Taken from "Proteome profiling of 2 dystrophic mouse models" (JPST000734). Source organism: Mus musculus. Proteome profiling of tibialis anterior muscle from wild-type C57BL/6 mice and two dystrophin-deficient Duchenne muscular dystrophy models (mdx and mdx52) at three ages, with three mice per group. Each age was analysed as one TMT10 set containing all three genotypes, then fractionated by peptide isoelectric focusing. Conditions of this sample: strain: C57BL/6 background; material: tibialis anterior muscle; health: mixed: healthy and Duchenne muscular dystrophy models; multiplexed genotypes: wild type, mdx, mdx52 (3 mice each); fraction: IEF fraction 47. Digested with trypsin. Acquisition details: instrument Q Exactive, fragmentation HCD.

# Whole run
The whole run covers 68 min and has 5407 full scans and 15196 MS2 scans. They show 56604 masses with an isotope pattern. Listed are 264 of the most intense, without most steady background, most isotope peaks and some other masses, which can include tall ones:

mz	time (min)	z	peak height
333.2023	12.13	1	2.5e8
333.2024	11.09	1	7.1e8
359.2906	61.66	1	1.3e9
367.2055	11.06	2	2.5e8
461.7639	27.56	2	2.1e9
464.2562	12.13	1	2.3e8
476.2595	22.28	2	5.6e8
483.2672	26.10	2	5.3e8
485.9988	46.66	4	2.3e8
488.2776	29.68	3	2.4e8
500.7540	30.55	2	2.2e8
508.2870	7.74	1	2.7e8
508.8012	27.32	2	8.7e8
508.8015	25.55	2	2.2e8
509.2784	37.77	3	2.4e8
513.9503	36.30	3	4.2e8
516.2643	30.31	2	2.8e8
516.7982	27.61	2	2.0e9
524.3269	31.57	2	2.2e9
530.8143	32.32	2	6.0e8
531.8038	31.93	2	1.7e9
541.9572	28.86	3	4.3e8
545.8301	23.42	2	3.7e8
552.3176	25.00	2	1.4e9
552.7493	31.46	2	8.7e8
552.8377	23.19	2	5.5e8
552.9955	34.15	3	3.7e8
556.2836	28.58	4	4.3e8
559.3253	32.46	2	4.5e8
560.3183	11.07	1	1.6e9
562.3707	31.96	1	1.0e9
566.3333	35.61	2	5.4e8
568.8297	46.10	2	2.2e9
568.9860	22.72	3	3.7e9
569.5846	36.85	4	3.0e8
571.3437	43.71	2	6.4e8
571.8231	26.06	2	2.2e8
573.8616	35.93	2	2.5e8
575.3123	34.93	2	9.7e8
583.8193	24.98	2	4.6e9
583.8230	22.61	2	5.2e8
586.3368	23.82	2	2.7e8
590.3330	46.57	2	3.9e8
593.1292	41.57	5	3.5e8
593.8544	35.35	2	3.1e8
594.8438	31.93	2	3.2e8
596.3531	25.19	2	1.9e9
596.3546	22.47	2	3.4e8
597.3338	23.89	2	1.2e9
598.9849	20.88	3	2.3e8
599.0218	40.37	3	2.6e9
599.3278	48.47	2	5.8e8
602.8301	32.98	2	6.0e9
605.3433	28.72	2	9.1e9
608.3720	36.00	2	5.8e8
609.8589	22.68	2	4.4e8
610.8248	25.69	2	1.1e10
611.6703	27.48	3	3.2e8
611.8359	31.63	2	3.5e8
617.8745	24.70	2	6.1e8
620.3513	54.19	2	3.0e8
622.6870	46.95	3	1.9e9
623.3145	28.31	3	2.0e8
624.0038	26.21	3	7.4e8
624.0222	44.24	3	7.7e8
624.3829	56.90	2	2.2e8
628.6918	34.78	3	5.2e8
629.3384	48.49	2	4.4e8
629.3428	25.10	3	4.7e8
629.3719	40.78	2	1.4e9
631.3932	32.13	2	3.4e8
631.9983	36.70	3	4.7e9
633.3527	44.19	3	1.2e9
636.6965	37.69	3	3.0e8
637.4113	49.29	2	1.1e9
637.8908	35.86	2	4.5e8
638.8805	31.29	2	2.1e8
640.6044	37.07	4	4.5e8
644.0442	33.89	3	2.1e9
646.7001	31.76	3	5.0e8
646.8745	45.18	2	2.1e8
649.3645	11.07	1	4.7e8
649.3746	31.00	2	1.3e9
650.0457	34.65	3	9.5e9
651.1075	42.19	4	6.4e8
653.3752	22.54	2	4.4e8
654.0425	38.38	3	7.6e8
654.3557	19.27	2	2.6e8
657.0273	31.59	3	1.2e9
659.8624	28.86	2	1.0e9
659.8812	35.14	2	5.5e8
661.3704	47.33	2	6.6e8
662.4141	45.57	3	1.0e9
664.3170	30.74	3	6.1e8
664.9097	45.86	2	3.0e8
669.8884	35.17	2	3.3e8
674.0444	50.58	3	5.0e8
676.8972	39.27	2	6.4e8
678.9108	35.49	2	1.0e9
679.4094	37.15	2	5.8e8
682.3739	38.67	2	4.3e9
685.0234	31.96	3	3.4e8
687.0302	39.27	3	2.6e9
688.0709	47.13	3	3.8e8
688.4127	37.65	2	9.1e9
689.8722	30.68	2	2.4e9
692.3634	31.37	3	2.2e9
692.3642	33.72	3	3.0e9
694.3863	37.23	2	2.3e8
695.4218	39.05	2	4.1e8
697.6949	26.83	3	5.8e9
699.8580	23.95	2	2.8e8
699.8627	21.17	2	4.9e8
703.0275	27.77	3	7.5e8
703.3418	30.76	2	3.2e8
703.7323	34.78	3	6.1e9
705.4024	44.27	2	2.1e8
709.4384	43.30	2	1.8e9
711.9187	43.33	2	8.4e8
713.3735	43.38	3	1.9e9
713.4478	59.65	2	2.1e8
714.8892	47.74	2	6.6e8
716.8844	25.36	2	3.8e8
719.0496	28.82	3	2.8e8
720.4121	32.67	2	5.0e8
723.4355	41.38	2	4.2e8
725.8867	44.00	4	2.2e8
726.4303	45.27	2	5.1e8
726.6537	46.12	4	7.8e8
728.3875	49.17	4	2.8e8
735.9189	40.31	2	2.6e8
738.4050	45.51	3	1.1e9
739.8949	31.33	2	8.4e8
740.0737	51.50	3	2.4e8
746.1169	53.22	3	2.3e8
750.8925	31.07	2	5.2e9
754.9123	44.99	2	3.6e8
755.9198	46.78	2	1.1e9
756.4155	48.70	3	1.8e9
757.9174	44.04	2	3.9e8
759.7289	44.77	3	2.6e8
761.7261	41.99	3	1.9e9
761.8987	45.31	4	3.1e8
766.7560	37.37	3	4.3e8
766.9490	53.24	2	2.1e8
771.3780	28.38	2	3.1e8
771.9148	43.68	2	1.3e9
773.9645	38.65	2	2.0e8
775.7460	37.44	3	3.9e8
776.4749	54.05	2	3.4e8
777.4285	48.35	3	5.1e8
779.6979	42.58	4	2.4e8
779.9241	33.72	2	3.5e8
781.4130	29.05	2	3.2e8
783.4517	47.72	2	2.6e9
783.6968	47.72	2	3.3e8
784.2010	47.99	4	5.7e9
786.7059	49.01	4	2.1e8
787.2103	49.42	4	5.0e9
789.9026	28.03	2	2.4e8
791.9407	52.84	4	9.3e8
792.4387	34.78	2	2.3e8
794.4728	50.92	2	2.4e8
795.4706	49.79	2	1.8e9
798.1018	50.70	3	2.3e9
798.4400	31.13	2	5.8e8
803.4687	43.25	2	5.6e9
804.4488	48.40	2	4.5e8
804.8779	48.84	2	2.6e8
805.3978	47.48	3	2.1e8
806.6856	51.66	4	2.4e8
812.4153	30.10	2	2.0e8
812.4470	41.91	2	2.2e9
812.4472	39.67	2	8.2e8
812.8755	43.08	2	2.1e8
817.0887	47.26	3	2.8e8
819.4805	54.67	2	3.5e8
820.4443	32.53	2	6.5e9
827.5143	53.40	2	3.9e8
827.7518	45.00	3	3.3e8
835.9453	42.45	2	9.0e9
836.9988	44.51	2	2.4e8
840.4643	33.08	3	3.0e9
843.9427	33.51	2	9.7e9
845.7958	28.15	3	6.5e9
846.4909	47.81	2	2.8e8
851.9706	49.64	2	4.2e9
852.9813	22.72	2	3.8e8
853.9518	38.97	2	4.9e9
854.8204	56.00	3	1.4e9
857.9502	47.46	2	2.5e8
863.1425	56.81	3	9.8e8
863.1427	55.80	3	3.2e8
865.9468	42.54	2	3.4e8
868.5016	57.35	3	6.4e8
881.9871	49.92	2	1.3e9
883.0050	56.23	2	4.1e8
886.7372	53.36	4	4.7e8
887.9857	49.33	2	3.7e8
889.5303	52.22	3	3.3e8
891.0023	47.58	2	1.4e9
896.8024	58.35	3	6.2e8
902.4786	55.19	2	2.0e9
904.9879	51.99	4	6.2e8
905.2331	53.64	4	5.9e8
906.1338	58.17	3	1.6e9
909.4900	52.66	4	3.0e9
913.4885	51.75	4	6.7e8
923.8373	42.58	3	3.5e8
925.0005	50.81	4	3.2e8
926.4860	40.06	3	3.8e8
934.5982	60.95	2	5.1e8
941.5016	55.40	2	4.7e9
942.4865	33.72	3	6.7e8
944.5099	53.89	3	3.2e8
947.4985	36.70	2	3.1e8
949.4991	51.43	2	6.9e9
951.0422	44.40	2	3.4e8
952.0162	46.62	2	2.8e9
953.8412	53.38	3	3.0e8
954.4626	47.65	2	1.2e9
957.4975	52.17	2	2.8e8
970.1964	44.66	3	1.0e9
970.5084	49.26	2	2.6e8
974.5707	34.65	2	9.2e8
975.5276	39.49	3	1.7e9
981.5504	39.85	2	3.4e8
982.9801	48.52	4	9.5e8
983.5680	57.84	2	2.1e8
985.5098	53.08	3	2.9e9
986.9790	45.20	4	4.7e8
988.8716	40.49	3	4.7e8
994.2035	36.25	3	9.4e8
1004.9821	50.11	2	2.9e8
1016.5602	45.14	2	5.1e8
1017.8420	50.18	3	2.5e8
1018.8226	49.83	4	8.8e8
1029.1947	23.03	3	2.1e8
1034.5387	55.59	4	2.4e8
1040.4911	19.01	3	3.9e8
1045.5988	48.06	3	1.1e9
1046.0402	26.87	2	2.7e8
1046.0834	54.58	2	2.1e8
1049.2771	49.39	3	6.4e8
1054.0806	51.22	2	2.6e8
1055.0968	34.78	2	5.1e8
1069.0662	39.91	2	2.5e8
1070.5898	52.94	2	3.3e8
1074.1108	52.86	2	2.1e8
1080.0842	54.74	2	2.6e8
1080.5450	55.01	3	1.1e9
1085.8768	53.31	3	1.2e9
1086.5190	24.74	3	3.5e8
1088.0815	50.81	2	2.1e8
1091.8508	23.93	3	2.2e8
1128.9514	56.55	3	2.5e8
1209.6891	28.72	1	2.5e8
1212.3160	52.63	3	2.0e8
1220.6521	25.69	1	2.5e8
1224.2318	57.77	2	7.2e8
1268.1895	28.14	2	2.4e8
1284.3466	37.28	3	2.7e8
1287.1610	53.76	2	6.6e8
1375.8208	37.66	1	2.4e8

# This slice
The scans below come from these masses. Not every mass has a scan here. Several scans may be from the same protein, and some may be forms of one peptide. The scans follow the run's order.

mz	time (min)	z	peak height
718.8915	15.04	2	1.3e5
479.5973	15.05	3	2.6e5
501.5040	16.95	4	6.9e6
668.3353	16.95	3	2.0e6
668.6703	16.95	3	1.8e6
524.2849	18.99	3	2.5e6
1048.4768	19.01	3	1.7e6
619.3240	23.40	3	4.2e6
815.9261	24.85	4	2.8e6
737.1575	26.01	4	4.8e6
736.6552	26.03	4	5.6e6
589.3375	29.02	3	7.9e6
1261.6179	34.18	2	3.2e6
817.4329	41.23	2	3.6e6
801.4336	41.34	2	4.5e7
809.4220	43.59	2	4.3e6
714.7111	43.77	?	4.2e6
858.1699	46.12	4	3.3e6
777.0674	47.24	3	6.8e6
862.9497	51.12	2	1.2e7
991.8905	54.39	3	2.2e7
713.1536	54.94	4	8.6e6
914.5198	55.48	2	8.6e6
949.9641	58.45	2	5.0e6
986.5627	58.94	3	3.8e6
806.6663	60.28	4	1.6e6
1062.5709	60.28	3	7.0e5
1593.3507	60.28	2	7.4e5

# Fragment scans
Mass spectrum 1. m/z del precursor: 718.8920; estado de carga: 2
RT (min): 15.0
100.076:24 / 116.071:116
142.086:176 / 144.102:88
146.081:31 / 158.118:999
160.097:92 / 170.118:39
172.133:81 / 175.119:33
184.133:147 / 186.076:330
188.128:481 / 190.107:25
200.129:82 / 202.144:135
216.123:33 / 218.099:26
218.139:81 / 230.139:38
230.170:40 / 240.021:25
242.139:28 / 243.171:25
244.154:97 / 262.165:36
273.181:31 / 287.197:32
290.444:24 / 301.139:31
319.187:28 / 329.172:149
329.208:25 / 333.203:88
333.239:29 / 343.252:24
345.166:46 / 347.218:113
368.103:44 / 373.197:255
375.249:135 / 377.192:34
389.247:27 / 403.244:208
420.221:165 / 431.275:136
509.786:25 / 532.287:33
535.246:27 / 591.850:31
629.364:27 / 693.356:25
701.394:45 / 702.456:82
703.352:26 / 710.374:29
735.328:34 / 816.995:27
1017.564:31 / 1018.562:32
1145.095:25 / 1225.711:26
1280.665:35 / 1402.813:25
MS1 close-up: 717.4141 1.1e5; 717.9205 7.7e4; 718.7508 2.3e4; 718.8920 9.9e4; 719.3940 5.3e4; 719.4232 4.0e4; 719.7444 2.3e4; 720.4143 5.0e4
Candidate: [+229.1629]-K[+229.1629]DAEDGSTR
Conf.: good
Source protein: Transforming, acidic coiled-coil containing protein 2 (Tacc2, E9Q8T1)
Labelled peaks:
ion	m/z
y1	175.119
cleaved tag	230.170
y4	420.221
y5	535.246
b2	702.456
precursor-NH3++	710.374
y7	735.328
b5	1017.564
b5 iso1	1018.562

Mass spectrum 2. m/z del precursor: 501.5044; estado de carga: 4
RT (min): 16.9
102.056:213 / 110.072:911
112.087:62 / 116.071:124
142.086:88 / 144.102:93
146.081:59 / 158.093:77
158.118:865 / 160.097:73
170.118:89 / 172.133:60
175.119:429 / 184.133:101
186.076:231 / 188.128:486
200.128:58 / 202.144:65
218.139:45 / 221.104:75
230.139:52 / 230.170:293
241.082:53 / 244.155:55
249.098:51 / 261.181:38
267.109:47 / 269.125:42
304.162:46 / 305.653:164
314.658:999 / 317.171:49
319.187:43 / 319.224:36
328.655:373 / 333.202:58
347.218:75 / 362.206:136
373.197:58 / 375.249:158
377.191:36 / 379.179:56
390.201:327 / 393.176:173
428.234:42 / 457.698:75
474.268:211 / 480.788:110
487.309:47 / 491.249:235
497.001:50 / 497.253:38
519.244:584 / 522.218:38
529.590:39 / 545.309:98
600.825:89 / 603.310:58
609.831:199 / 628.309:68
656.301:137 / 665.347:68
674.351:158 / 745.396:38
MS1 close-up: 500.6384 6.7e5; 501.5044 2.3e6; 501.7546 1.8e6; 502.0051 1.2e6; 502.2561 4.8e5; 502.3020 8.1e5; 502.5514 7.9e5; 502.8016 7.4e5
Candidate: [+229.1629]-C[+57.0215]EHEEEK[+229.1629]EGLER
Conf.: firm
Source protein: Rab3 GTPase-activating protein catalytic subunit (Rab3gap1, Q80UJ7)
Labelled peaks:
ion	m/z
imm(E)	102.056
imm(H)	110.072
imm(R-NH3)	112.087
y1-NH3	158.093
y1	175.119
cleaved tag	230.170
internal-EH-H2O	249.098
internal-EH	267.109
y2	304.162
b3++	328.655
a1	362.206
b1	390.201
b4++	393.176
b5++	457.698
y4	474.268
y6++	480.788
internal-EK[+229.1629]	487.309
a2	491.249
precursor-H2O++++	497.001
precursor-H2O++++ iso1	497.253
b2	519.244
b6++	522.218
b9+++	529.590
y7++	545.309
y8-H2O++	600.825
y5	603.310
y8++	609.831
a3	628.309
b3	656.301
y9-H2O++	665.347
y9++	674.351
internal-EEEK[+229.1629]	745.396

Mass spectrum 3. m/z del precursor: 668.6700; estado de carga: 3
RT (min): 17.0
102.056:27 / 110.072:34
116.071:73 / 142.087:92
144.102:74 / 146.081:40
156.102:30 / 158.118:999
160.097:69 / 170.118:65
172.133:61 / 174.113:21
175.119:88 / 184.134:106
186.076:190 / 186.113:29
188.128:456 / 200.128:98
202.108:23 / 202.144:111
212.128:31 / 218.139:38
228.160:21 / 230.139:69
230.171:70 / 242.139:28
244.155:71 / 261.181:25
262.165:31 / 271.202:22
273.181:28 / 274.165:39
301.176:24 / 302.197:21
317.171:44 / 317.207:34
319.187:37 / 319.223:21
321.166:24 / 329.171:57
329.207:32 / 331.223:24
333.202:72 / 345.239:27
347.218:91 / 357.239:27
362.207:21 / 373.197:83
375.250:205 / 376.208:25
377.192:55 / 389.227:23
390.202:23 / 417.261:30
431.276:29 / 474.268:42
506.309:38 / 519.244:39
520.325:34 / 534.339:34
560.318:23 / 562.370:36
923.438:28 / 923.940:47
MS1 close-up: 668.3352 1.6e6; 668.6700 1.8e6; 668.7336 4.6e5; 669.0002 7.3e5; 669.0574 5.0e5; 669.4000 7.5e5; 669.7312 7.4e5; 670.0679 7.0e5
Candidate: [+229.1629]-C[+57.0215]EHEEEK[+229.1629]EGLER picked at isotope +1
Conf.: tentative
Source protein: Rab3 GTPase-activating protein catalytic subunit (Rab3gap1, Q80UJ7), if the peptide is right
Labelled peaks:
ion	m/z
imm(E)	102.056
imm(H)	110.072
y1	175.119
cleaved tag	230.171
a1	362.207
b1	390.202
y4	474.268
b2	519.244

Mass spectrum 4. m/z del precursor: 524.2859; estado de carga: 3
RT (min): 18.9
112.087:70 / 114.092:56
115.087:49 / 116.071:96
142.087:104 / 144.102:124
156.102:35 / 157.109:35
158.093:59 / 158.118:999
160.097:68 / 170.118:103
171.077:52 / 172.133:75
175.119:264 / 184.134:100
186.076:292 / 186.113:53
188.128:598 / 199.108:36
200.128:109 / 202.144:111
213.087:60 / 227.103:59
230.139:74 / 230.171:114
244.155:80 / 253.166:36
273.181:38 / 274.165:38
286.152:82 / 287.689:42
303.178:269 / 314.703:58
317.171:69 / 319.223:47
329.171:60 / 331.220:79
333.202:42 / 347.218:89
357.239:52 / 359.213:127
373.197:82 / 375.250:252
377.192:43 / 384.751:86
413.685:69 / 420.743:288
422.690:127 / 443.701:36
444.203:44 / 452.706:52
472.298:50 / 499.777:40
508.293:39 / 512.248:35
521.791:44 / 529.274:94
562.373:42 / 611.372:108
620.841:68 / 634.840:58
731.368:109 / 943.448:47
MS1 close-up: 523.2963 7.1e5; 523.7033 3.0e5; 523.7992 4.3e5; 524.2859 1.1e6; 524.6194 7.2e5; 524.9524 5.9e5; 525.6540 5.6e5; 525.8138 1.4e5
Candidate: [+229.1629]-ELRPDTTPEQR
Conf.: firm
Source protein: Microtubule-associated protein (Map4, A0A0G2JFH2)
Labelled peaks:
ion	m/z
imm(R-NH3)	112.087
y1-H2O	157.109
y1-NH3	158.093
y1	175.119
cleaved tag	230.171
y2-NH3	286.152
y2	303.178
b3++	314.703
a1	331.220
b1	359.213
b5++	420.743
b2	472.298
y4-NH3	512.248
b7++	521.791
y4	529.274
b3-NH3	611.372
b9++	634.840
y6	731.368
y8	943.448

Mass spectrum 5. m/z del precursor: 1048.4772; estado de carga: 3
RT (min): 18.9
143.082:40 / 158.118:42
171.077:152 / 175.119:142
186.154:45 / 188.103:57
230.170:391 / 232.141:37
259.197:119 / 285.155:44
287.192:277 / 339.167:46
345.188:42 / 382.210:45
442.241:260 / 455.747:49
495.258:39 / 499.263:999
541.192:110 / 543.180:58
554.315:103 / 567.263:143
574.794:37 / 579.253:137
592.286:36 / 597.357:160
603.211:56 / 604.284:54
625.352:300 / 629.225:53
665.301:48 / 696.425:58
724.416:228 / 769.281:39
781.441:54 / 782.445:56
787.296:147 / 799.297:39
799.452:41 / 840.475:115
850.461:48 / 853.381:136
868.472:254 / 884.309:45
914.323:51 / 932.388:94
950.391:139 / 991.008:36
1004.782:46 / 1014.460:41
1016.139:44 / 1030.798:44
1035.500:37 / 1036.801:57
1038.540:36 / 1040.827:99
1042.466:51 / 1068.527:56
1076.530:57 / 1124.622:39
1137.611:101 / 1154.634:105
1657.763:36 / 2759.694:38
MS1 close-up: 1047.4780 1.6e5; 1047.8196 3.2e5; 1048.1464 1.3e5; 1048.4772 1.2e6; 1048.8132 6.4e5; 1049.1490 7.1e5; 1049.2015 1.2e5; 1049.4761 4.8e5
Candidate: not identified

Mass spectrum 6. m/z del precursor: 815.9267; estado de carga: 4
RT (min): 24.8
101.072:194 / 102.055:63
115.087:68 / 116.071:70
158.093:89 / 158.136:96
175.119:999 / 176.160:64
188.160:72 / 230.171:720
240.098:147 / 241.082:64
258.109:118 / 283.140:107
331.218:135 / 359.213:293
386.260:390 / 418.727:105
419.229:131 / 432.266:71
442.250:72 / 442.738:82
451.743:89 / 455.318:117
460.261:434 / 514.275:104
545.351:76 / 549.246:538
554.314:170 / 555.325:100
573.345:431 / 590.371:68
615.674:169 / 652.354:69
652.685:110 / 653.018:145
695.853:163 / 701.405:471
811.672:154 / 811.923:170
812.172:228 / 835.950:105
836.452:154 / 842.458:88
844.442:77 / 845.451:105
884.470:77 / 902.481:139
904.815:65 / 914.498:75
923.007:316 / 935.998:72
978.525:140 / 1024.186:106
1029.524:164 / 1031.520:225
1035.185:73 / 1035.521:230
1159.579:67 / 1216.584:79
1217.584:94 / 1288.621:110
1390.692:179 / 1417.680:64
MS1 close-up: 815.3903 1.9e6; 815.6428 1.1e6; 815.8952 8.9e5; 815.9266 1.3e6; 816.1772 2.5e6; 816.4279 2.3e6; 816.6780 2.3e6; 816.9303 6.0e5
Candidate: [+229.1629]-ETLQNSEQEQPK[+229.1629]PNTGK[+229.1629]DC[+57.0215]VDR
Conf.: firm
Source protein: Leucine-rich repeat flightless-interacting protein 1 (Lrrfip1, Q3UZ39)
Labelled peaks:
ion	m/z
imm(Q)	101.072
imm(E)	102.055
y1-NH3	158.093
y1	175.119
cleaved tag	230.171
internal-EQ-H2O	240.098
internal-EQ	258.109
a1	331.218
b1	359.213
a2	432.266
b2-H2O	442.250
internal-PK[+229.1629]	455.318
b2	460.261
a3	545.351
y4	549.246
b3	573.345
y12+++	615.674
y10++	695.853
b4	701.405
precursor-NH3++++	811.672
precursor-NH3++++ iso1	811.923
precursor-NH3++++ iso2	812.172
internal-PNTGK[+229.1629]D	842.458
b6-H2O	884.470
b6	902.481
b18+++	904.815
y12-NH3++	914.498
y12++	923.007
b12++	935.998
y13-NH3++	978.525
b21+++	1029.524
b7	1031.520
b8	1159.579
b9	1288.621
y10	1390.692

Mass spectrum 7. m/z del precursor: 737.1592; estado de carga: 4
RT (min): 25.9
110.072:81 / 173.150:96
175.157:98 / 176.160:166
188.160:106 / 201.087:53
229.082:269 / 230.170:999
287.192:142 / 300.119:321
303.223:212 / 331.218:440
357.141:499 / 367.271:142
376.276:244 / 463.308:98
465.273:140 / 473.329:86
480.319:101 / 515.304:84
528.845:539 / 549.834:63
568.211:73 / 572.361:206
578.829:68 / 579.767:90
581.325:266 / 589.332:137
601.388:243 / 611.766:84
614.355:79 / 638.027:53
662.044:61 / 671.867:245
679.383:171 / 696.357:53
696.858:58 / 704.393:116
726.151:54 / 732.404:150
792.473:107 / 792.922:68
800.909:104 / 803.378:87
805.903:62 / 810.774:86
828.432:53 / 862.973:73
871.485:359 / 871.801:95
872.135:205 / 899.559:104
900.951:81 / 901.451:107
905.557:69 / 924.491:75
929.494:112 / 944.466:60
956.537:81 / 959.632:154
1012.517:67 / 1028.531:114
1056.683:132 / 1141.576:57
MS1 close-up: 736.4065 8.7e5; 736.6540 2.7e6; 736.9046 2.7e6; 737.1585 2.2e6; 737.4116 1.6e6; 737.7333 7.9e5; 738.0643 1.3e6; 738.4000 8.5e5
Candidate: [+229.1629]-TPSPK[+229.1629]EEDEEAESPPEK[+229.1629]K[+229.1629] picked at isotope +2
Conf.: firm
Source protein: Nuclear ubiquitous casein and cyclin-dependent kinase substrate 1 (Nucks1, Q80XU3)
Labelled peaks:
ion	m/z
cleaved tag	230.170
a1	303.223
b1	331.218
y2++	367.271
y1	376.276
y4++	480.319
b3	515.304
y5++	528.845
b6++	549.834
y6++	572.361
b7++	614.355
b8++	671.867
precursor-NH3++++	732.404
b10++	800.909
internal-PK[+229.1629]EED	828.432
y17+++	871.801
y17+++ iso1	872.135
b12++	900.951
b12++ iso1	901.451
b13++	944.466
y4	959.632
y5	1056.683

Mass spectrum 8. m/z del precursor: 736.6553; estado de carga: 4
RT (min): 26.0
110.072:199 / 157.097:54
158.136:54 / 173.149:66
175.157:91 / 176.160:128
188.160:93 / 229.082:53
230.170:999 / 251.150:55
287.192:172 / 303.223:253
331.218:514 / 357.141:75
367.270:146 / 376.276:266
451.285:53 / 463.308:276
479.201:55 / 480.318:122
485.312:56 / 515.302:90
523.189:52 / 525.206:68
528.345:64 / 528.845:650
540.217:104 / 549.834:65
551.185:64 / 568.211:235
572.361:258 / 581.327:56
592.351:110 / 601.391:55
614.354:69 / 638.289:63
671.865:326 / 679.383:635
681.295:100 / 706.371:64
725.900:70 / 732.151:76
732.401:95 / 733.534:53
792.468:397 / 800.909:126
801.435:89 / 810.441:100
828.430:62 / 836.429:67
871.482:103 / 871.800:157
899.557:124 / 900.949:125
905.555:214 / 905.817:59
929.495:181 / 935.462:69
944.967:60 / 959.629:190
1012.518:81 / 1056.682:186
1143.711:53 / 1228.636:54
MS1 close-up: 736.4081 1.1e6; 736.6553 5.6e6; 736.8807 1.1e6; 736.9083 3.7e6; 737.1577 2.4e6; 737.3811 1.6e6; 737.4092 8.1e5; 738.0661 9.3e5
Candidate: [+229.1629]-TPSPK[+229.1629]EEDEEAESPPEK[+229.1629]K[+229.1629]
Conf.: firm
Source protein: Nuclear ubiquitous casein and cyclin-dependent kinase substrate 1 (Nucks1, Q80XU3)
Labelled peaks:
ion	m/z
cleaved tag	230.170
a1	303.223
b1	331.218
y2++	367.270
y1	376.276
y4++	480.318
b5++	485.312
b3	515.302
y5++	528.845
b6++	549.834
y6++	572.361
b7++	614.354
b8++	671.865
precursor-H2O++++	732.151
precursor-NH3++++	732.401
y2	733.534
b10++	800.909
y15+++	810.441
internal-PK[+229.1629]EED	828.430
b11++	836.429
y17+++	871.800
b12++	900.949
b13-H2O++	935.462
y4	959.629
y5	1056.682
y6	1143.711

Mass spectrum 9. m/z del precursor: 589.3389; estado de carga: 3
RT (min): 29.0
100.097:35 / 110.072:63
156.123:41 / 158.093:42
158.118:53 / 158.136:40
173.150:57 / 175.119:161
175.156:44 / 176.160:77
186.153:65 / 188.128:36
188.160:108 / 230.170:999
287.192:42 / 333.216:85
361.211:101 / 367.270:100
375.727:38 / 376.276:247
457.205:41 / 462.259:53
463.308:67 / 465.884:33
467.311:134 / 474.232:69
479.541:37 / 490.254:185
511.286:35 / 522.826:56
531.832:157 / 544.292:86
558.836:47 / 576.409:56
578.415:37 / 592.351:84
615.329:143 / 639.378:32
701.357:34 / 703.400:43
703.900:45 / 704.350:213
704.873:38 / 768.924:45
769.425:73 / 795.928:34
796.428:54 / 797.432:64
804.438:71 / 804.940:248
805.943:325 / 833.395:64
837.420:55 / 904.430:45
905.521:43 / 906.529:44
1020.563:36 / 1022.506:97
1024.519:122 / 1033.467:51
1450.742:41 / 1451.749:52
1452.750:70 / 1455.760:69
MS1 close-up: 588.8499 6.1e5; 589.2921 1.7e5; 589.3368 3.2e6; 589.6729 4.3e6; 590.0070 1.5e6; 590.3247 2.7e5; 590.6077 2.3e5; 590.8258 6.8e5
Candidate: [+229.1629]-MEVDEAEK[+229.1629]K[+229.1629]
Conf.: firm
Source protein: 26S proteasome non-ATPase regulatory subunit 1 (Psmd1, Q3TXS7)
Labelled peaks:
ion	m/z
cleaved tag	230.170
a1	333.216
b1	361.211
y2++	367.270
y1	376.276
a2	462.259
y4++	467.311
b2	490.254
y5-H2O++	522.826
y5++	531.832
y8++	703.400
y8++ iso1	703.900
b4	704.350
b5	833.395
b6	904.430
b7	1033.467

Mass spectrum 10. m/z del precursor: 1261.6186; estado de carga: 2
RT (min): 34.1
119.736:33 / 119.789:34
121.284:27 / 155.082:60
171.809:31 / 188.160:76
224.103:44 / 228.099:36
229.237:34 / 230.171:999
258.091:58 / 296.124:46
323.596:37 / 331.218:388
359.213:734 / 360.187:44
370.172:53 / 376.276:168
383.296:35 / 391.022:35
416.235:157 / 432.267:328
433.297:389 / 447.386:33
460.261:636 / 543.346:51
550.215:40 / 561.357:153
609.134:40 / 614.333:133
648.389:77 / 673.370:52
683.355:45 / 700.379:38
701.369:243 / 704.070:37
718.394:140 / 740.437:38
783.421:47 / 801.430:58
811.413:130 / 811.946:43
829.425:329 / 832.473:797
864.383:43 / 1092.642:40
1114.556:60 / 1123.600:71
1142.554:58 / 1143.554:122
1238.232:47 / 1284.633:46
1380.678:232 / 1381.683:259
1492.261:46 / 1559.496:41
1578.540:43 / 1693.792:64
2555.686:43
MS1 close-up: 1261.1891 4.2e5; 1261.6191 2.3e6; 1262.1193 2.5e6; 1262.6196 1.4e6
Candidate: [+229.1629]-ETPGSQPSEPC[+57.0215]SGFPSSQGK[+229.1629]
Conf.: firm
Source protein: Microtubule-associated protein (Map4, A0A0G2JFH2)
Labelled peaks:
ion	m/z
internal-PG	155.082
cleaved tag	230.171
internal-PC[+57.0215]	258.091
a1	331.218
b1	359.213
internal-PGSQ	370.172
y1	376.276
a2	432.267
y2	433.297
b2	460.261
y3-H2O	543.346
y3	561.357
b4	614.333
y4	648.389
a5	673.370
b5-H2O	683.355
b5	701.369
y5-NH3	718.394
a6	801.430
b6-H2O	811.413
b6	829.425
y6	832.473
a9	1114.556
y9	1123.600
b9	1142.554
y11	1380.678
y11 iso1	1381.683
y14	1693.792

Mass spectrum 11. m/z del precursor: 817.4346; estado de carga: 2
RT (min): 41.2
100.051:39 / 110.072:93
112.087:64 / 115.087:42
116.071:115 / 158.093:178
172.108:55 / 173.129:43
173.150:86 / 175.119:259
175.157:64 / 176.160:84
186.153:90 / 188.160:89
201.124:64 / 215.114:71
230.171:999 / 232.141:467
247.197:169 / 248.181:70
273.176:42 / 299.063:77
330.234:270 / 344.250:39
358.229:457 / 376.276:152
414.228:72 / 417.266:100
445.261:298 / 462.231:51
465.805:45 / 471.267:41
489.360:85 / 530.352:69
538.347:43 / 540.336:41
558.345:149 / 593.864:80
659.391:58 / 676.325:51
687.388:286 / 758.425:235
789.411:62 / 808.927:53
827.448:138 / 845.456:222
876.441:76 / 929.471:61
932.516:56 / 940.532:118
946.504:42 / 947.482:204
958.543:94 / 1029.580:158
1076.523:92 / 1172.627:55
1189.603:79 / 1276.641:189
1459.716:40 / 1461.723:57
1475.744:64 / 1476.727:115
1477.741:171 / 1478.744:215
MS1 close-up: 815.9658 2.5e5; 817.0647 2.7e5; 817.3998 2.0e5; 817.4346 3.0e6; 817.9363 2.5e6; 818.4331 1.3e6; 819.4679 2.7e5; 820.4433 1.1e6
Candidate: [+229.1629]-QSLEASLAE[+14.0157]TEGR
Conf.: good
Source protein: Keratin, type I cytoskeletal 10 (KRT10, P13645, Homo sapiens) (or a close relative), a common contaminant
Labelled peaks:
ion	m/z
imm(R-NH3)	112.087
y1-NH3	158.093
internal-SL-CO	173.129
y1	175.119
internal-SL	201.124
y2-NH3	215.114
cleaved tag	230.171
y2	232.141
a1	330.234
b1	358.229
a2	417.266
b2	445.261
y4	462.231
a3	530.352
b3-H2O	540.336
b3	558.345
a4	659.391
y6	676.325
b4	687.388
b5	758.425
y7	789.411
precursor-NH3++	808.927
b6-H2O	827.448
b6	845.456
y8	876.441
y9-H2O	929.471
b7-H2O	940.532
y9	947.482
b7	958.543
b8	1029.580
y10	1076.523
b9	1172.627
y11	1189.603
y12	1276.641

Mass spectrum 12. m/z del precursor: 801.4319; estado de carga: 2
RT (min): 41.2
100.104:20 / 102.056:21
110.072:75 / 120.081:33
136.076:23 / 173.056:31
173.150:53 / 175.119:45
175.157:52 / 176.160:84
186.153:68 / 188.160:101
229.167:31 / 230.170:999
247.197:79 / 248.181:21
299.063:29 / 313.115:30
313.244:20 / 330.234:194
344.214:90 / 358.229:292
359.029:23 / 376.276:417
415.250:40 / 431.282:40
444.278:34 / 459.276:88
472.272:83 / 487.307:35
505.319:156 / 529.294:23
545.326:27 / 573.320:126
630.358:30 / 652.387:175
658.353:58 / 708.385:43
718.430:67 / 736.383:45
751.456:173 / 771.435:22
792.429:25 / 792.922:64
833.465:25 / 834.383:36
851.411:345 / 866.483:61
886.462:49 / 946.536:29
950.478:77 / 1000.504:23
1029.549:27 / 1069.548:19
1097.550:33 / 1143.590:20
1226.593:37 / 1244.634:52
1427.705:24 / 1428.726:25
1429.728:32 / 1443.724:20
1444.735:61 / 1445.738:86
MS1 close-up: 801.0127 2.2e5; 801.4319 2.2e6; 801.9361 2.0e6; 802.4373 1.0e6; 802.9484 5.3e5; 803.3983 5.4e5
Candidate: [+229.1629]-QTNYDVFEK[+229.1629]
Conf.: firm
Source protein: Small ribosomal subunit protein uS15m (Mrps15, Q9DC71)
Labelled peaks:
ion	m/z
imm(E)	102.056
imm(F)	120.081
imm(Y)	136.076
cleaved tag	230.170
a1	330.234
b1	358.229
y1	376.276
a2	431.282
b2	459.276
y2-H2O	487.307
y2	505.319
a3	545.326
b3	573.320
y3	652.387
a4	708.385
b4	736.383
y4	751.456
precursor-H2O++	792.429
precursor-NH3++	792.922
b5-NH3	834.383
b5	851.411
y5	866.483
b6	950.478
y6	1029.549
a7	1069.548
b7	1097.550
y7	1143.590
b8	1226.593
y8	1244.634

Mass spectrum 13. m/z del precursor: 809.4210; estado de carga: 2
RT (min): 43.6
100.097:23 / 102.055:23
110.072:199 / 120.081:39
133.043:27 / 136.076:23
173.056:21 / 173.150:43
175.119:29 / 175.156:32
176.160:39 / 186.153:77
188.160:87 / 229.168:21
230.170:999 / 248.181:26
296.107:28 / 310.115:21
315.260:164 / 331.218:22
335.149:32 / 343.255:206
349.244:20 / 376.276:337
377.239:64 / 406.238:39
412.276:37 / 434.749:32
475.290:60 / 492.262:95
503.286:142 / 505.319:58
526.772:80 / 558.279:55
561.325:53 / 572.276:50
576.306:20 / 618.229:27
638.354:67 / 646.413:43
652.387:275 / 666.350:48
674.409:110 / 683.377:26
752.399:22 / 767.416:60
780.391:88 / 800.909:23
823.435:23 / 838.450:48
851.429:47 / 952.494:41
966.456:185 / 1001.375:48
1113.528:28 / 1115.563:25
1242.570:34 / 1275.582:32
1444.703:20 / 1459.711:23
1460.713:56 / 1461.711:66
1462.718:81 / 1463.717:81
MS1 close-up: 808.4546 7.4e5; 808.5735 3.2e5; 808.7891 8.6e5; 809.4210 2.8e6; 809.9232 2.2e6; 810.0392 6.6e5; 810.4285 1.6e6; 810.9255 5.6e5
Candidate: [+229.1629]-LC[+57.0215]YNADFEK[+229.1629]
Conf.: firm
Source protein: Glutathione S-transferase Mu 7 (Gstm7, Q80W21)
Labelled peaks:
ion	m/z
imm(E)	102.055
imm(F)	120.081
imm(C(cam))	133.043
imm(Y)	136.076
cleaved tag	230.170
a1	315.260
b1	343.255
y1	376.276
a2	475.290
b2	503.286
y2	505.319
y7++	558.279
a3	638.354
y3	652.387
b3	666.350
a4	752.399
y4	767.416
b4	780.391
precursor-NH3++	800.909
a5	823.435
y5	838.450
b5	851.429
y6	952.494
b6	966.456
b7	1113.528
y7	1115.563
b8	1242.570
y8	1275.582

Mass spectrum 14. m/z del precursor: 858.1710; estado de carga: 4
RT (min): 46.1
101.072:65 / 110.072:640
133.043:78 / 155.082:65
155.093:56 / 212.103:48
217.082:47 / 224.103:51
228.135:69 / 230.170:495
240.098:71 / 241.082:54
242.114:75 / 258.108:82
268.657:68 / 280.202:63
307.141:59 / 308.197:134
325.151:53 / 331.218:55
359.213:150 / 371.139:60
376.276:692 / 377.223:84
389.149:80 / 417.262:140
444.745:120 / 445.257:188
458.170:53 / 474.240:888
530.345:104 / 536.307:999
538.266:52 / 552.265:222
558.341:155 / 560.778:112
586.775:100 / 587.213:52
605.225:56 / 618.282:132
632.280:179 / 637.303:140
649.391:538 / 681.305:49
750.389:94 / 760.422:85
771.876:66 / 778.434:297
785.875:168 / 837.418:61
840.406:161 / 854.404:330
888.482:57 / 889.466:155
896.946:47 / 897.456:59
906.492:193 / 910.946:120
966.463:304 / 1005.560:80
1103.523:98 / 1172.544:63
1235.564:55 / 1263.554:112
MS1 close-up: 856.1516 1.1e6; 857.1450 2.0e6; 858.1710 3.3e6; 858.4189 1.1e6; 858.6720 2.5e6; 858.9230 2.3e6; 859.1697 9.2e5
Candidate: [+229.1629]-EN[+0.9840]YLSEHC[+57.0215]PPLHIP[+15.9949]GSMSEVQELC[+57.0215]K[+229.1629]
Conf.: fair
Next best: [+229.1629]-EN[+0.9840]YLSEHC[+57.0215]PPLHIPGSM[+15.9949]SEVQELC[+57.0215]K[+229.1629], speculative
Source protein: Troponin I, fast skeletal muscle (Tnni2, P13412)
Labelled peaks (top candidate):
ion	m/z
imm(Q)	101.072
imm(H)	110.072
imm(C(cam))	133.043
internal-SE	217.082
internal-VQ	228.135
cleaved tag	230.170
internal-QE-H2O	240.098
internal-QE	258.108
y2++	268.657
internal-PPL	308.197
a1	331.218
b1	359.213
y1	376.276
internal-P[+15.9949]GSM	389.149
y5-H2O++	444.745
internal-PPLH	445.257
b2	474.240
y2	536.307
b7++	552.265
internal-PPLHI	558.341
internal-P[+15.9949]GSMSE	605.225
b8++	632.280
b3	637.303
y3	649.391
b4	750.389
y4-H2O	760.422
y4	778.434
b11++	785.875
b5	837.418
b12++	854.404
y5-H2O	888.482
y5-NH3	889.466
y5	906.492
b13++	910.946
b6	966.463
y6	1005.560
b7	1103.523
a8	1235.564
b8	1263.554

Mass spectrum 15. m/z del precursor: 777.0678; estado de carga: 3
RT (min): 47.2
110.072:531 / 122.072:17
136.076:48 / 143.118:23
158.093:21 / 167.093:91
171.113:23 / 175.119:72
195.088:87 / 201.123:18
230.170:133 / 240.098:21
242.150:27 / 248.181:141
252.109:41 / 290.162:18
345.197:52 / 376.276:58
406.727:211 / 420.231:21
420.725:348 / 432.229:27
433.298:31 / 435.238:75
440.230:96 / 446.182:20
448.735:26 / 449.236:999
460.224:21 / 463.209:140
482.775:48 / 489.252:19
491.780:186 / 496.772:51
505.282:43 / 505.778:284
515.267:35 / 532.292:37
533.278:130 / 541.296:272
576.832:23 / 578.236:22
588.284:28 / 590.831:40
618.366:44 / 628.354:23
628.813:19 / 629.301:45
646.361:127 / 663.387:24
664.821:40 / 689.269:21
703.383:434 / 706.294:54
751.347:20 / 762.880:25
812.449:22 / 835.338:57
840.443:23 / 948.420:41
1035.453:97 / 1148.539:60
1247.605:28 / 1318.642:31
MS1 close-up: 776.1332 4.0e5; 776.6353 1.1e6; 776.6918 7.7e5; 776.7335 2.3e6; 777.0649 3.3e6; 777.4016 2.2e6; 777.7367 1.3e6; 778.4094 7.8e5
Candidate: [+229.1629]-DSTIGHGLAVLSLEQDC[+57.0215]QR picked at isotope +1
Conf.: firm
Source protein: Transforming, acidic coiled-coil containing protein 2 (Tacc2, E9Q8T1)
Labelled peaks:
ion	m/z
imm(H)	110.072
internal-IG-CO	143.118
y1-NH3	158.093
internal-GH-CO	167.093
internal-IG	171.113
y1	175.119
internal-GH	195.088
internal-LS	201.123
cleaved tag	230.170
internal-GLA	242.150
internal-GHG	252.109
b1	345.197
b6++	420.725
b2	432.229
b7-H2O++	440.230
y3-NH3	446.182
b7++	449.236
y3	463.209
b8-H2O++	496.772
a3	505.282
b8++	505.778
b3-H2O	515.267
b9-H2O++	532.292
b3	533.278
b9++	541.296
y4	578.236
b10++	590.831
a4	618.366
b4-H2O	628.354
b4	646.361
y5-NH3	689.269
b5	703.383
y5	706.294
a6	812.449
y6	835.338
b6	840.443
y7	948.420
y8	1035.453
y9	1148.539
y10	1247.605
y11	1318.642

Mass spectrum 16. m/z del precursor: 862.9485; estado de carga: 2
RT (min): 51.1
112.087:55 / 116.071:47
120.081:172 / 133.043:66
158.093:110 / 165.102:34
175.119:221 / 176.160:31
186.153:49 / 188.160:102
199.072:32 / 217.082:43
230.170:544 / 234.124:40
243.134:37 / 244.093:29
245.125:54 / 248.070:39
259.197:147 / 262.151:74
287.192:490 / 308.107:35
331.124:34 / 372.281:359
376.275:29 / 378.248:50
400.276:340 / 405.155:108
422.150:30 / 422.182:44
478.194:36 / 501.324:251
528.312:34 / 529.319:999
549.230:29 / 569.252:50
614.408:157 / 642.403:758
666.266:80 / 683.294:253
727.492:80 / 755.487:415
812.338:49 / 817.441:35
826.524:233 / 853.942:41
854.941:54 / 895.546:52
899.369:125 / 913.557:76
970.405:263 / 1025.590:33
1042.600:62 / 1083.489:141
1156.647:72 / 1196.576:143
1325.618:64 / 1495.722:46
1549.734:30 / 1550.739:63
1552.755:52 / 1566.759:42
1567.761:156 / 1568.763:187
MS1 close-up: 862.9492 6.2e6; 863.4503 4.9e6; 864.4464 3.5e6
Candidate: [+229.1629]-GLELIASENFC[+57.0215]SR
Conf.: firm
Source protein: Serine hydroxymethyltransferase, mitochondrial (Shmt2, Q9CZN7)
Labelled peaks:
ion	m/z
imm(R-NH3)	112.087
imm(F)	120.081
imm(C(cam))	133.043
y1-NH3	158.093
y1	175.119
internal-SE-H2O	199.072
internal-SE	217.082
cleaved tag	230.170
internal-LE	243.134
internal-EN	244.093
y2-NH3	245.125
internal-C[+57.0215]S	248.070
a1	259.197
y2	262.151
b1	287.192
internal-FC[+57.0215]	308.107
internal-SEN	331.124
a2	372.281
b2	400.276
y3-NH3	405.155
internal-NFC[+57.0215]	422.150
y3	422.182
internal-SENF	478.194
a3	501.324
b3	529.319
y4	569.252
a4	614.408
b4	642.403
y5-NH3	666.266
y5	683.294
a5	727.492
b5	755.487
y6	812.338
b6	826.524
precursor-H2O++	853.942
b7-H2O	895.546
y7	899.369
b7	913.557
y8	970.405
b8	1042.600
y9	1083.489
b9	1156.647
y10	1196.576
y11	1325.618

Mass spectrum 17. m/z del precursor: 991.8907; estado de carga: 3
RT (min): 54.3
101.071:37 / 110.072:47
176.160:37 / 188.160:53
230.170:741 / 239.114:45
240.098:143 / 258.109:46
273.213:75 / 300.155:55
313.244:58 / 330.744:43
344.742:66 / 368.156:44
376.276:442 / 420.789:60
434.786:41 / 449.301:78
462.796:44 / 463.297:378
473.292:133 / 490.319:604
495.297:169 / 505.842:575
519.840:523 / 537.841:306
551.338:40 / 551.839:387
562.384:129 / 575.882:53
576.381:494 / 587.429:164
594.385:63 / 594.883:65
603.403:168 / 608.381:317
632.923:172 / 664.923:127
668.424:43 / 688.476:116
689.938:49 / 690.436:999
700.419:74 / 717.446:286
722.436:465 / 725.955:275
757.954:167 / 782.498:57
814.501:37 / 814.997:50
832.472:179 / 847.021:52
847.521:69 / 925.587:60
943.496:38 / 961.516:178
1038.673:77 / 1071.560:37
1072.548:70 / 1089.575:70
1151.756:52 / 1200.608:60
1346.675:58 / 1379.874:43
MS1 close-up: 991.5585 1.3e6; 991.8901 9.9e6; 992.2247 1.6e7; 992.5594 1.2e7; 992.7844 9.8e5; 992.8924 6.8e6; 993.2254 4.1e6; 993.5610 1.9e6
Candidate: [+229.1629]-K[+229.1629]TPM[+15.9949]GIILDALEQQEDNINK[+229.1629]
Conf.: firm
Source protein: PRA1 family protein 3 (Arl6ip5, Q8R5J9)
Labelled peaks:
ion	m/z
imm(Q)	101.071
cleaved tag	230.170
internal-EQ-H2O	240.098
internal-EQ	258.109
internal-LDA	300.155
b2++	344.742
y1	376.276
y2-NH3	473.292
y2	490.319
b5++	495.297
b6++	551.839
b1	587.429
y3	603.403
b7++	608.381
b8++	664.923
b2	688.476
y4-NH3	700.419
y4	717.446
b9++	722.436
b10++	757.954
b11++	814.501
b11++ iso1	814.997
y5	832.472
b5-CH4SO	925.587
y6	961.516
b6-CH4SO	1038.673
y7-H2O	1071.560
y7-NH3	1072.548
y7	1089.575
b7-CH4SO	1151.756
y8-NH3	1200.608
y9	1346.675
b9-CH4SO	1379.874

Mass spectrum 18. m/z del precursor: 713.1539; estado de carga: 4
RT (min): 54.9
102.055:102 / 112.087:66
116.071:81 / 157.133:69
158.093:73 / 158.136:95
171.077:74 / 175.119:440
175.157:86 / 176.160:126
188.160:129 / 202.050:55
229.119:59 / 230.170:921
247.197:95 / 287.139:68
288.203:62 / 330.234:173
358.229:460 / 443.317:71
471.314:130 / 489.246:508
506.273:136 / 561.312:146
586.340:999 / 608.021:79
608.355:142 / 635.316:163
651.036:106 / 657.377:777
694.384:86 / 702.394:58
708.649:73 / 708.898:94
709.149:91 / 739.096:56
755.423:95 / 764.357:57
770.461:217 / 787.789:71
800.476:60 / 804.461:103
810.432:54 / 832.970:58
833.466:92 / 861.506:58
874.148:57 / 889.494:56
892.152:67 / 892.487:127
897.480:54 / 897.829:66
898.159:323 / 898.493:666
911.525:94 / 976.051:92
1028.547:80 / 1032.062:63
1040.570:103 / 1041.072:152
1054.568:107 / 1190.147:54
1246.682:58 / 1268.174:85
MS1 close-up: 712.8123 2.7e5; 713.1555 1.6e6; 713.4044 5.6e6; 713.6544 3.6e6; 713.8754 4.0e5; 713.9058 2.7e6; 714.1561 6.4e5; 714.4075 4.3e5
Candidate: [+229.1629]-QLDAIEETIK[+229.1629]EK[+229.1629]EEW[+31.9898]LR
Conf.: good
Source protein: Utrophin (Utrn, E9Q6R7)
Labelled peaks:
ion	m/z
imm(E)	102.055
imm(R-NH3)	112.087
y1-NH3	158.093
y1	175.119
internal-LD	229.119
cleaved tag	230.170
y2	288.203
a1	330.234
b1	358.229
a2	443.317
b2	471.314
y3-NH3	489.246
y3	506.273
y6++	561.312
b3	586.340
y10+++	608.021
y10+++ iso1	608.355
y4	635.316
y11+++	651.036
b4	657.377
precursor-H2O++++	708.649
precursor-NH3++++	708.898
precursor-NH3++++ iso1	709.149
b13+++	739.096
y14+++	755.423
y5	764.357
b5	770.461
b10++	800.476
y8++	804.461
y10++	911.525
y11++	976.051
b7	1028.547
y12-NH3++	1032.062
y12++	1040.570
y12++ iso1	1041.072
y15++	1190.147
y16++	1246.682

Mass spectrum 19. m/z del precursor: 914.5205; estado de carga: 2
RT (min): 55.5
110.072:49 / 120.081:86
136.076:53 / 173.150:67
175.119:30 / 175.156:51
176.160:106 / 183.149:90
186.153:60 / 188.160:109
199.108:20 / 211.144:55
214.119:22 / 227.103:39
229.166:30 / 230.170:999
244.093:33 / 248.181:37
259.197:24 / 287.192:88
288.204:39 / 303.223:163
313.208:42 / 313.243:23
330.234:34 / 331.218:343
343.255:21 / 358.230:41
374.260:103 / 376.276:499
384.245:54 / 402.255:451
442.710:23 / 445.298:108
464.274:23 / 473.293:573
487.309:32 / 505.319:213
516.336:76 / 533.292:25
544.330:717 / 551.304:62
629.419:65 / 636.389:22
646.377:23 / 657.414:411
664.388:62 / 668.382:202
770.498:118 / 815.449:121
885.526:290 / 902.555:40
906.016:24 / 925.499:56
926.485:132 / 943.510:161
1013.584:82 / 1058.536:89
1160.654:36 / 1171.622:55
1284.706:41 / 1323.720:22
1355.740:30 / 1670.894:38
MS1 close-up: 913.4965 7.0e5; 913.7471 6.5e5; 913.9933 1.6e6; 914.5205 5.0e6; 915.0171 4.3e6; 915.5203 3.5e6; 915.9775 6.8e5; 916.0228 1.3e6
Candidate: [+229.1629]-TAAALLDQFYEK[+229.1629]
Conf.: firm
Source protein: Sushi-repeat-containing protein SRPX (Srpx, Q9R0M3)
Labelled peaks:
ion	m/z
imm(F)	120.081
imm(Y)	136.076
internal-AAA	214.119
cleaved tag	230.170
internal-DQ	244.093
a1	303.223
b1	331.218
a2	374.260
y1	376.276
b2-H2O	384.245
b2	402.255
a3	445.298
b3	473.293
y2-H2O	487.309
y2	505.319
a4	516.336
b4	544.330
a5	629.419
b5	657.414
y3	668.382
b6	770.498
y4	815.449
b7	885.526
y5-H2O	925.499
y5-NH3	926.485
y5	943.510
b8	1013.584
y6	1058.536
b9	1160.654
y7	1171.622
y8	1284.706
b10	1323.720
y9	1355.740

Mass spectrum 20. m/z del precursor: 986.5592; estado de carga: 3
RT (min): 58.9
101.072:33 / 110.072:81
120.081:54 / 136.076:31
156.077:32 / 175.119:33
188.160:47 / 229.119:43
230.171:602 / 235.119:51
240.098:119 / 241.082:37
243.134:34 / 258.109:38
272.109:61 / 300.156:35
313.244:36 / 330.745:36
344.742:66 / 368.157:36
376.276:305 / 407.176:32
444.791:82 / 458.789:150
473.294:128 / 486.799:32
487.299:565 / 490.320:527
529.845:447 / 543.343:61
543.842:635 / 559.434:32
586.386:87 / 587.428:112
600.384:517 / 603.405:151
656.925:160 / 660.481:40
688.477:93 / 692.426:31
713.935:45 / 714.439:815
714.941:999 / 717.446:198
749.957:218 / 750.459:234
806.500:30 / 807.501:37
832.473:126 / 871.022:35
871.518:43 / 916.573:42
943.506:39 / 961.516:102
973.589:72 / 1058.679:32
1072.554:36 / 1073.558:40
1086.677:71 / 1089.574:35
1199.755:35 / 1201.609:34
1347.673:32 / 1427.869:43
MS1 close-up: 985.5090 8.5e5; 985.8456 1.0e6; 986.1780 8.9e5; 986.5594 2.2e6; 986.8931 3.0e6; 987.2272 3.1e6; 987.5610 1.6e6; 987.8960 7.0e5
Relative to scan 17, this peptide measures about 15.99 Da lighter. The peaks in common include that scan's b2++, y1, y2, y3, y4, y5, y6 and y7. Shifted by that mass, divided by the ion's charge: that scan's b5++ to 487.299, b6++ to 543.842, b7++ to 600.384, b8++ to 656.925, b9++ to 714.439.
Candidate: [+229.1629]-K[+229.1629]TPMGIILDALEQQEDNINK[+229.1629]
Conf.: firm
Source protein: PRA1 family protein 3 (Arl6ip5, Q8R5J9)
Labelled peaks:
ion	m/z
imm(Q)	101.072
internal-LD	229.119
cleaved tag	230.171
internal-EQ-H2O	240.098
internal-LE	243.134
internal-EQ	258.109
internal-LDA	300.156
b2++	344.742
y1	376.276
b4++	458.789
y2-NH3	473.294
b5++	487.299
y2	490.320
b6++	543.842
a1	559.434
b1	587.428
b7++	600.384
y3	603.405
b8++	656.925
a2	660.481
b2	688.477
b9++	714.439
b9++ iso1	714.941
y4	717.446
b10++	749.957
b10++ iso1	750.459
b11++	806.500
y5	832.473
b12++	871.022
b12++ iso1	871.518
b4	916.573
y6-H2O	943.506
y6	961.516
b5	973.589
a6	1058.679
y7-NH3	1072.554
y7-NH3 iso1	1073.558
b6	1086.677
y7	1089.574
b7	1199.755
b9	1427.869

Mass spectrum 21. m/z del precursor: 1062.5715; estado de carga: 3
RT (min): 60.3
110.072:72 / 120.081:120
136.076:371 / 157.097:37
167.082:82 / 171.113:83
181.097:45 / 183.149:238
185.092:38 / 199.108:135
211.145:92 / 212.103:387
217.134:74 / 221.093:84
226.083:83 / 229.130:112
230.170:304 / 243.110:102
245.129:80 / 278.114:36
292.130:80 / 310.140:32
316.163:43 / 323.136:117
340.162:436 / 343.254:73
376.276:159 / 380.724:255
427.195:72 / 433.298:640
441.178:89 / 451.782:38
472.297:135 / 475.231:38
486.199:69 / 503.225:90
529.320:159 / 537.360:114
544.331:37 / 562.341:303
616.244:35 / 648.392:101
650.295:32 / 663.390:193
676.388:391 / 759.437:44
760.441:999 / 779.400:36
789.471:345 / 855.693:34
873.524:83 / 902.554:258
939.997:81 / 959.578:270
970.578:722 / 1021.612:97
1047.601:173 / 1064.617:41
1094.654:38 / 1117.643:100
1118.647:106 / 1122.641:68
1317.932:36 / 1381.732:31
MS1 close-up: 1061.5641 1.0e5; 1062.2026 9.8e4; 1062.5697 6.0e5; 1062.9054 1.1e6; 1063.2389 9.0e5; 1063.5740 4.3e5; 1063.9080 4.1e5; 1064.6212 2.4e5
Candidate: [+229.1629]-LEGFLLGYGSNVSPNQYFPLPTEGK[+229.1629]
Conf.: firm
Source protein: ABI family member 3 binding protein (Abi3bp, A0A338P6S8)
Labelled peaks:
ion	m/z
imm(F)	120.081
imm(Y)	136.076
internal-SP-CO	157.097
internal-SP-H2O	167.082
internal-LG	171.113
internal-PT-H2O	181.097
internal-PL-CO	183.149
internal-SP	185.092
internal-PT	199.108
internal-PL	211.145
internal-PN	212.103
internal-FP-CO	217.134
internal-GY	221.093
cleaved tag	230.170
internal-NQ	243.110
internal-FP	245.129
internal-GYG	278.114
internal-QY	292.130
internal-PNQ	340.162
b1	343.254
y1	376.276
y5++	380.724
internal-SPNQ	427.195
y2	433.298
b2	472.297
internal-PNQY	503.225
b3	529.320
y3-H2O	544.331
y3	562.341
a4	648.392
internal-PNQYF	650.295
y4	663.390
b4	676.388
y5	760.441
b5	789.471
y6	873.524
b6	902.554
b7	959.578
y7	970.578
y8	1117.643
y8 iso1	1118.647
b8	1122.641

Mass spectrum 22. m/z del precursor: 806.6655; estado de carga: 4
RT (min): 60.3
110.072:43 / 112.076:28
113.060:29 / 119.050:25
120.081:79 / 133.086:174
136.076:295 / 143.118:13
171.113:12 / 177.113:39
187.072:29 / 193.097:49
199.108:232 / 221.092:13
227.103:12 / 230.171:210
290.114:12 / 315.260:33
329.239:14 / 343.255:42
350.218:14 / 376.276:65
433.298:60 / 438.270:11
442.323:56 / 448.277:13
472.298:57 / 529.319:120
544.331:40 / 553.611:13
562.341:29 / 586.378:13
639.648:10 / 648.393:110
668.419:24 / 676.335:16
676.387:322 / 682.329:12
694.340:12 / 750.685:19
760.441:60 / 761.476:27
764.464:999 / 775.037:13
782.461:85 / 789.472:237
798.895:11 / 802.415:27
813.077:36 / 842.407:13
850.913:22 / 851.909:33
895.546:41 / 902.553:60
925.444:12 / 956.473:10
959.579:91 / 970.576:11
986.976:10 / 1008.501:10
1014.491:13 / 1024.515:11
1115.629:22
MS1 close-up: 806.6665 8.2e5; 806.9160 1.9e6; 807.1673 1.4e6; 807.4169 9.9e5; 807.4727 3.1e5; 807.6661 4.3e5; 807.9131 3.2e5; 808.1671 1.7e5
Candidate: none found

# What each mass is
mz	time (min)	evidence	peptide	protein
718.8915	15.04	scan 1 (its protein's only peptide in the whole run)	[+229.1629]-K[+229.1629]DAEDGSTR	Tacc2 (rests on one peptide)
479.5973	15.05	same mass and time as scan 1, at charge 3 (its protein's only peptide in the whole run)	[+229.1629]-K[+229.1629]DAEDGSTR	Tacc2 (rests on one peptide)
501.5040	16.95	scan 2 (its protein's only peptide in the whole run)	[+229.1629]-C[+57.0215]EHEEEK[+229.1629]EGLER	Rab3gap1 (rests on one peptide)
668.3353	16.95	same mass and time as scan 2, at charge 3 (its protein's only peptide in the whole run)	[+229.1629]-C[+57.0215]EHEEEK[+229.1629]EGLER	Rab3gap1 (rests on one peptide)
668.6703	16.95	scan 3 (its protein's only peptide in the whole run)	[+229.1629]-C[+57.0215]EHEEEK[+229.1629]EGLER picked at isotope +1 (only a guess)	Rab3gap1, if the peptide is right (rests on one peptide)
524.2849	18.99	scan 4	[+229.1629]-ELRPDTTPEQR	Map4
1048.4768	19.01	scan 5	unknown	-
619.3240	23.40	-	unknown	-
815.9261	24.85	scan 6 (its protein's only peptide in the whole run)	[+229.1629]-ETLQNSEQEQPK[+229.1629]PNTGK[+229.1629]DC[+57.0215]VDR	Lrrfip1 (rests on one peptide)
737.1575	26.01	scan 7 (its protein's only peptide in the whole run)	[+229.1629]-TPSPK[+229.1629]EEDEEAESPPEK[+229.1629]K[+229.1629] picked at isotope +2	Nucks1 (rests on one peptide)
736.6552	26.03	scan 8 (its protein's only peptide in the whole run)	[+229.1629]-TPSPK[+229.1629]EEDEEAESPPEK[+229.1629]K[+229.1629]	Nucks1 (rests on one peptide)
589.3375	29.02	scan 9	[+229.1629]-MEVDEAEK[+229.1629]K[+229.1629]	Psmd1
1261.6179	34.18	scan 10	[+229.1629]-ETPGSQPSEPC[+57.0215]SGFPSSQGK[+229.1629]	Map4
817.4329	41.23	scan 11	[+229.1629]-QSLEASLAE[+14.0157]TEGR	KRT10 of Homo sapiens (or a close relative), a contaminant
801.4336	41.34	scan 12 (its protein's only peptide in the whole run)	[+229.1629]-QTNYDVFEK[+229.1629]	Mrps15 (rests on one peptide)
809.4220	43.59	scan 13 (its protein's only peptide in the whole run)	[+229.1629]-LC[+57.0215]YNADFEK[+229.1629]	Gstm7 (rests on one peptide)
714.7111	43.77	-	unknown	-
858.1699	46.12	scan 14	[+229.1629]-EN[+0.9840]YLSEHC[+57.0215]PPLHIP[+15.9949]GSMSEVQELC[+57.0215]K[+229.1629] (site uncertain)	Tnni2
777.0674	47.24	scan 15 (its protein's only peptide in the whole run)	[+229.1629]-DSTIGHGLAVLSLEQDC[+57.0215]QR picked at isotope +1	Tacc2 (rests on one peptide)
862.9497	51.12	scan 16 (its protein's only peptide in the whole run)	[+229.1629]-GLELIASENFC[+57.0215]SR	Shmt2 (rests on one peptide)
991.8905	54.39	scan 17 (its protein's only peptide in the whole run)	[+229.1629]-K[+229.1629]TPM[+15.9949]GIILDALEQQEDNINK[+229.1629]	Arl6ip5 (rests on one peptide)
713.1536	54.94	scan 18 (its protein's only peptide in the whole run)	[+229.1629]-QLDAIEETIK[+229.1629]EK[+229.1629]EEW[+31.9898]LR	Utrn (rests on one peptide)
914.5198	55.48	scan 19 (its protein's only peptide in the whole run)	[+229.1629]-TAAALLDQFYEK[+229.1629]	Srpx (rests on one peptide)
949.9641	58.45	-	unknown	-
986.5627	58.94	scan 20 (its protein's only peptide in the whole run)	[+229.1629]-K[+229.1629]TPMGIILDALEQQEDNINK[+229.1629]	Arl6ip5 (rests on one peptide)
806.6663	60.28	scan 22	unknown	-
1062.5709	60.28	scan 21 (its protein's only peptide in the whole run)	[+229.1629]-LEGFLLGYGSNVSPNQYFPLPTEGK[+229.1629]	Abi3bp (rests on one peptide)
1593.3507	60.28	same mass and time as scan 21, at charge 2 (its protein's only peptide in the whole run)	[+229.1629]-LEGFLLGYGSNVSPNQYFPLPTEGK[+229.1629]	Abi3bp (rests on one peptide)

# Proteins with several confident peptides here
- Scans 1 and 15: 2 peptides of Transforming, acidic coiled-coil containing protein 2 (Tacc2, E9Q8T1). These scans cover residues 755-773 and 1182-1190 of its 2879 residues.
- Scans 4 and 10: 2 peptides of Microtubule-associated protein (Map4, A0A0G2JFH2). These scans cover residues 27-46 and 347-357 of its 1441 residues.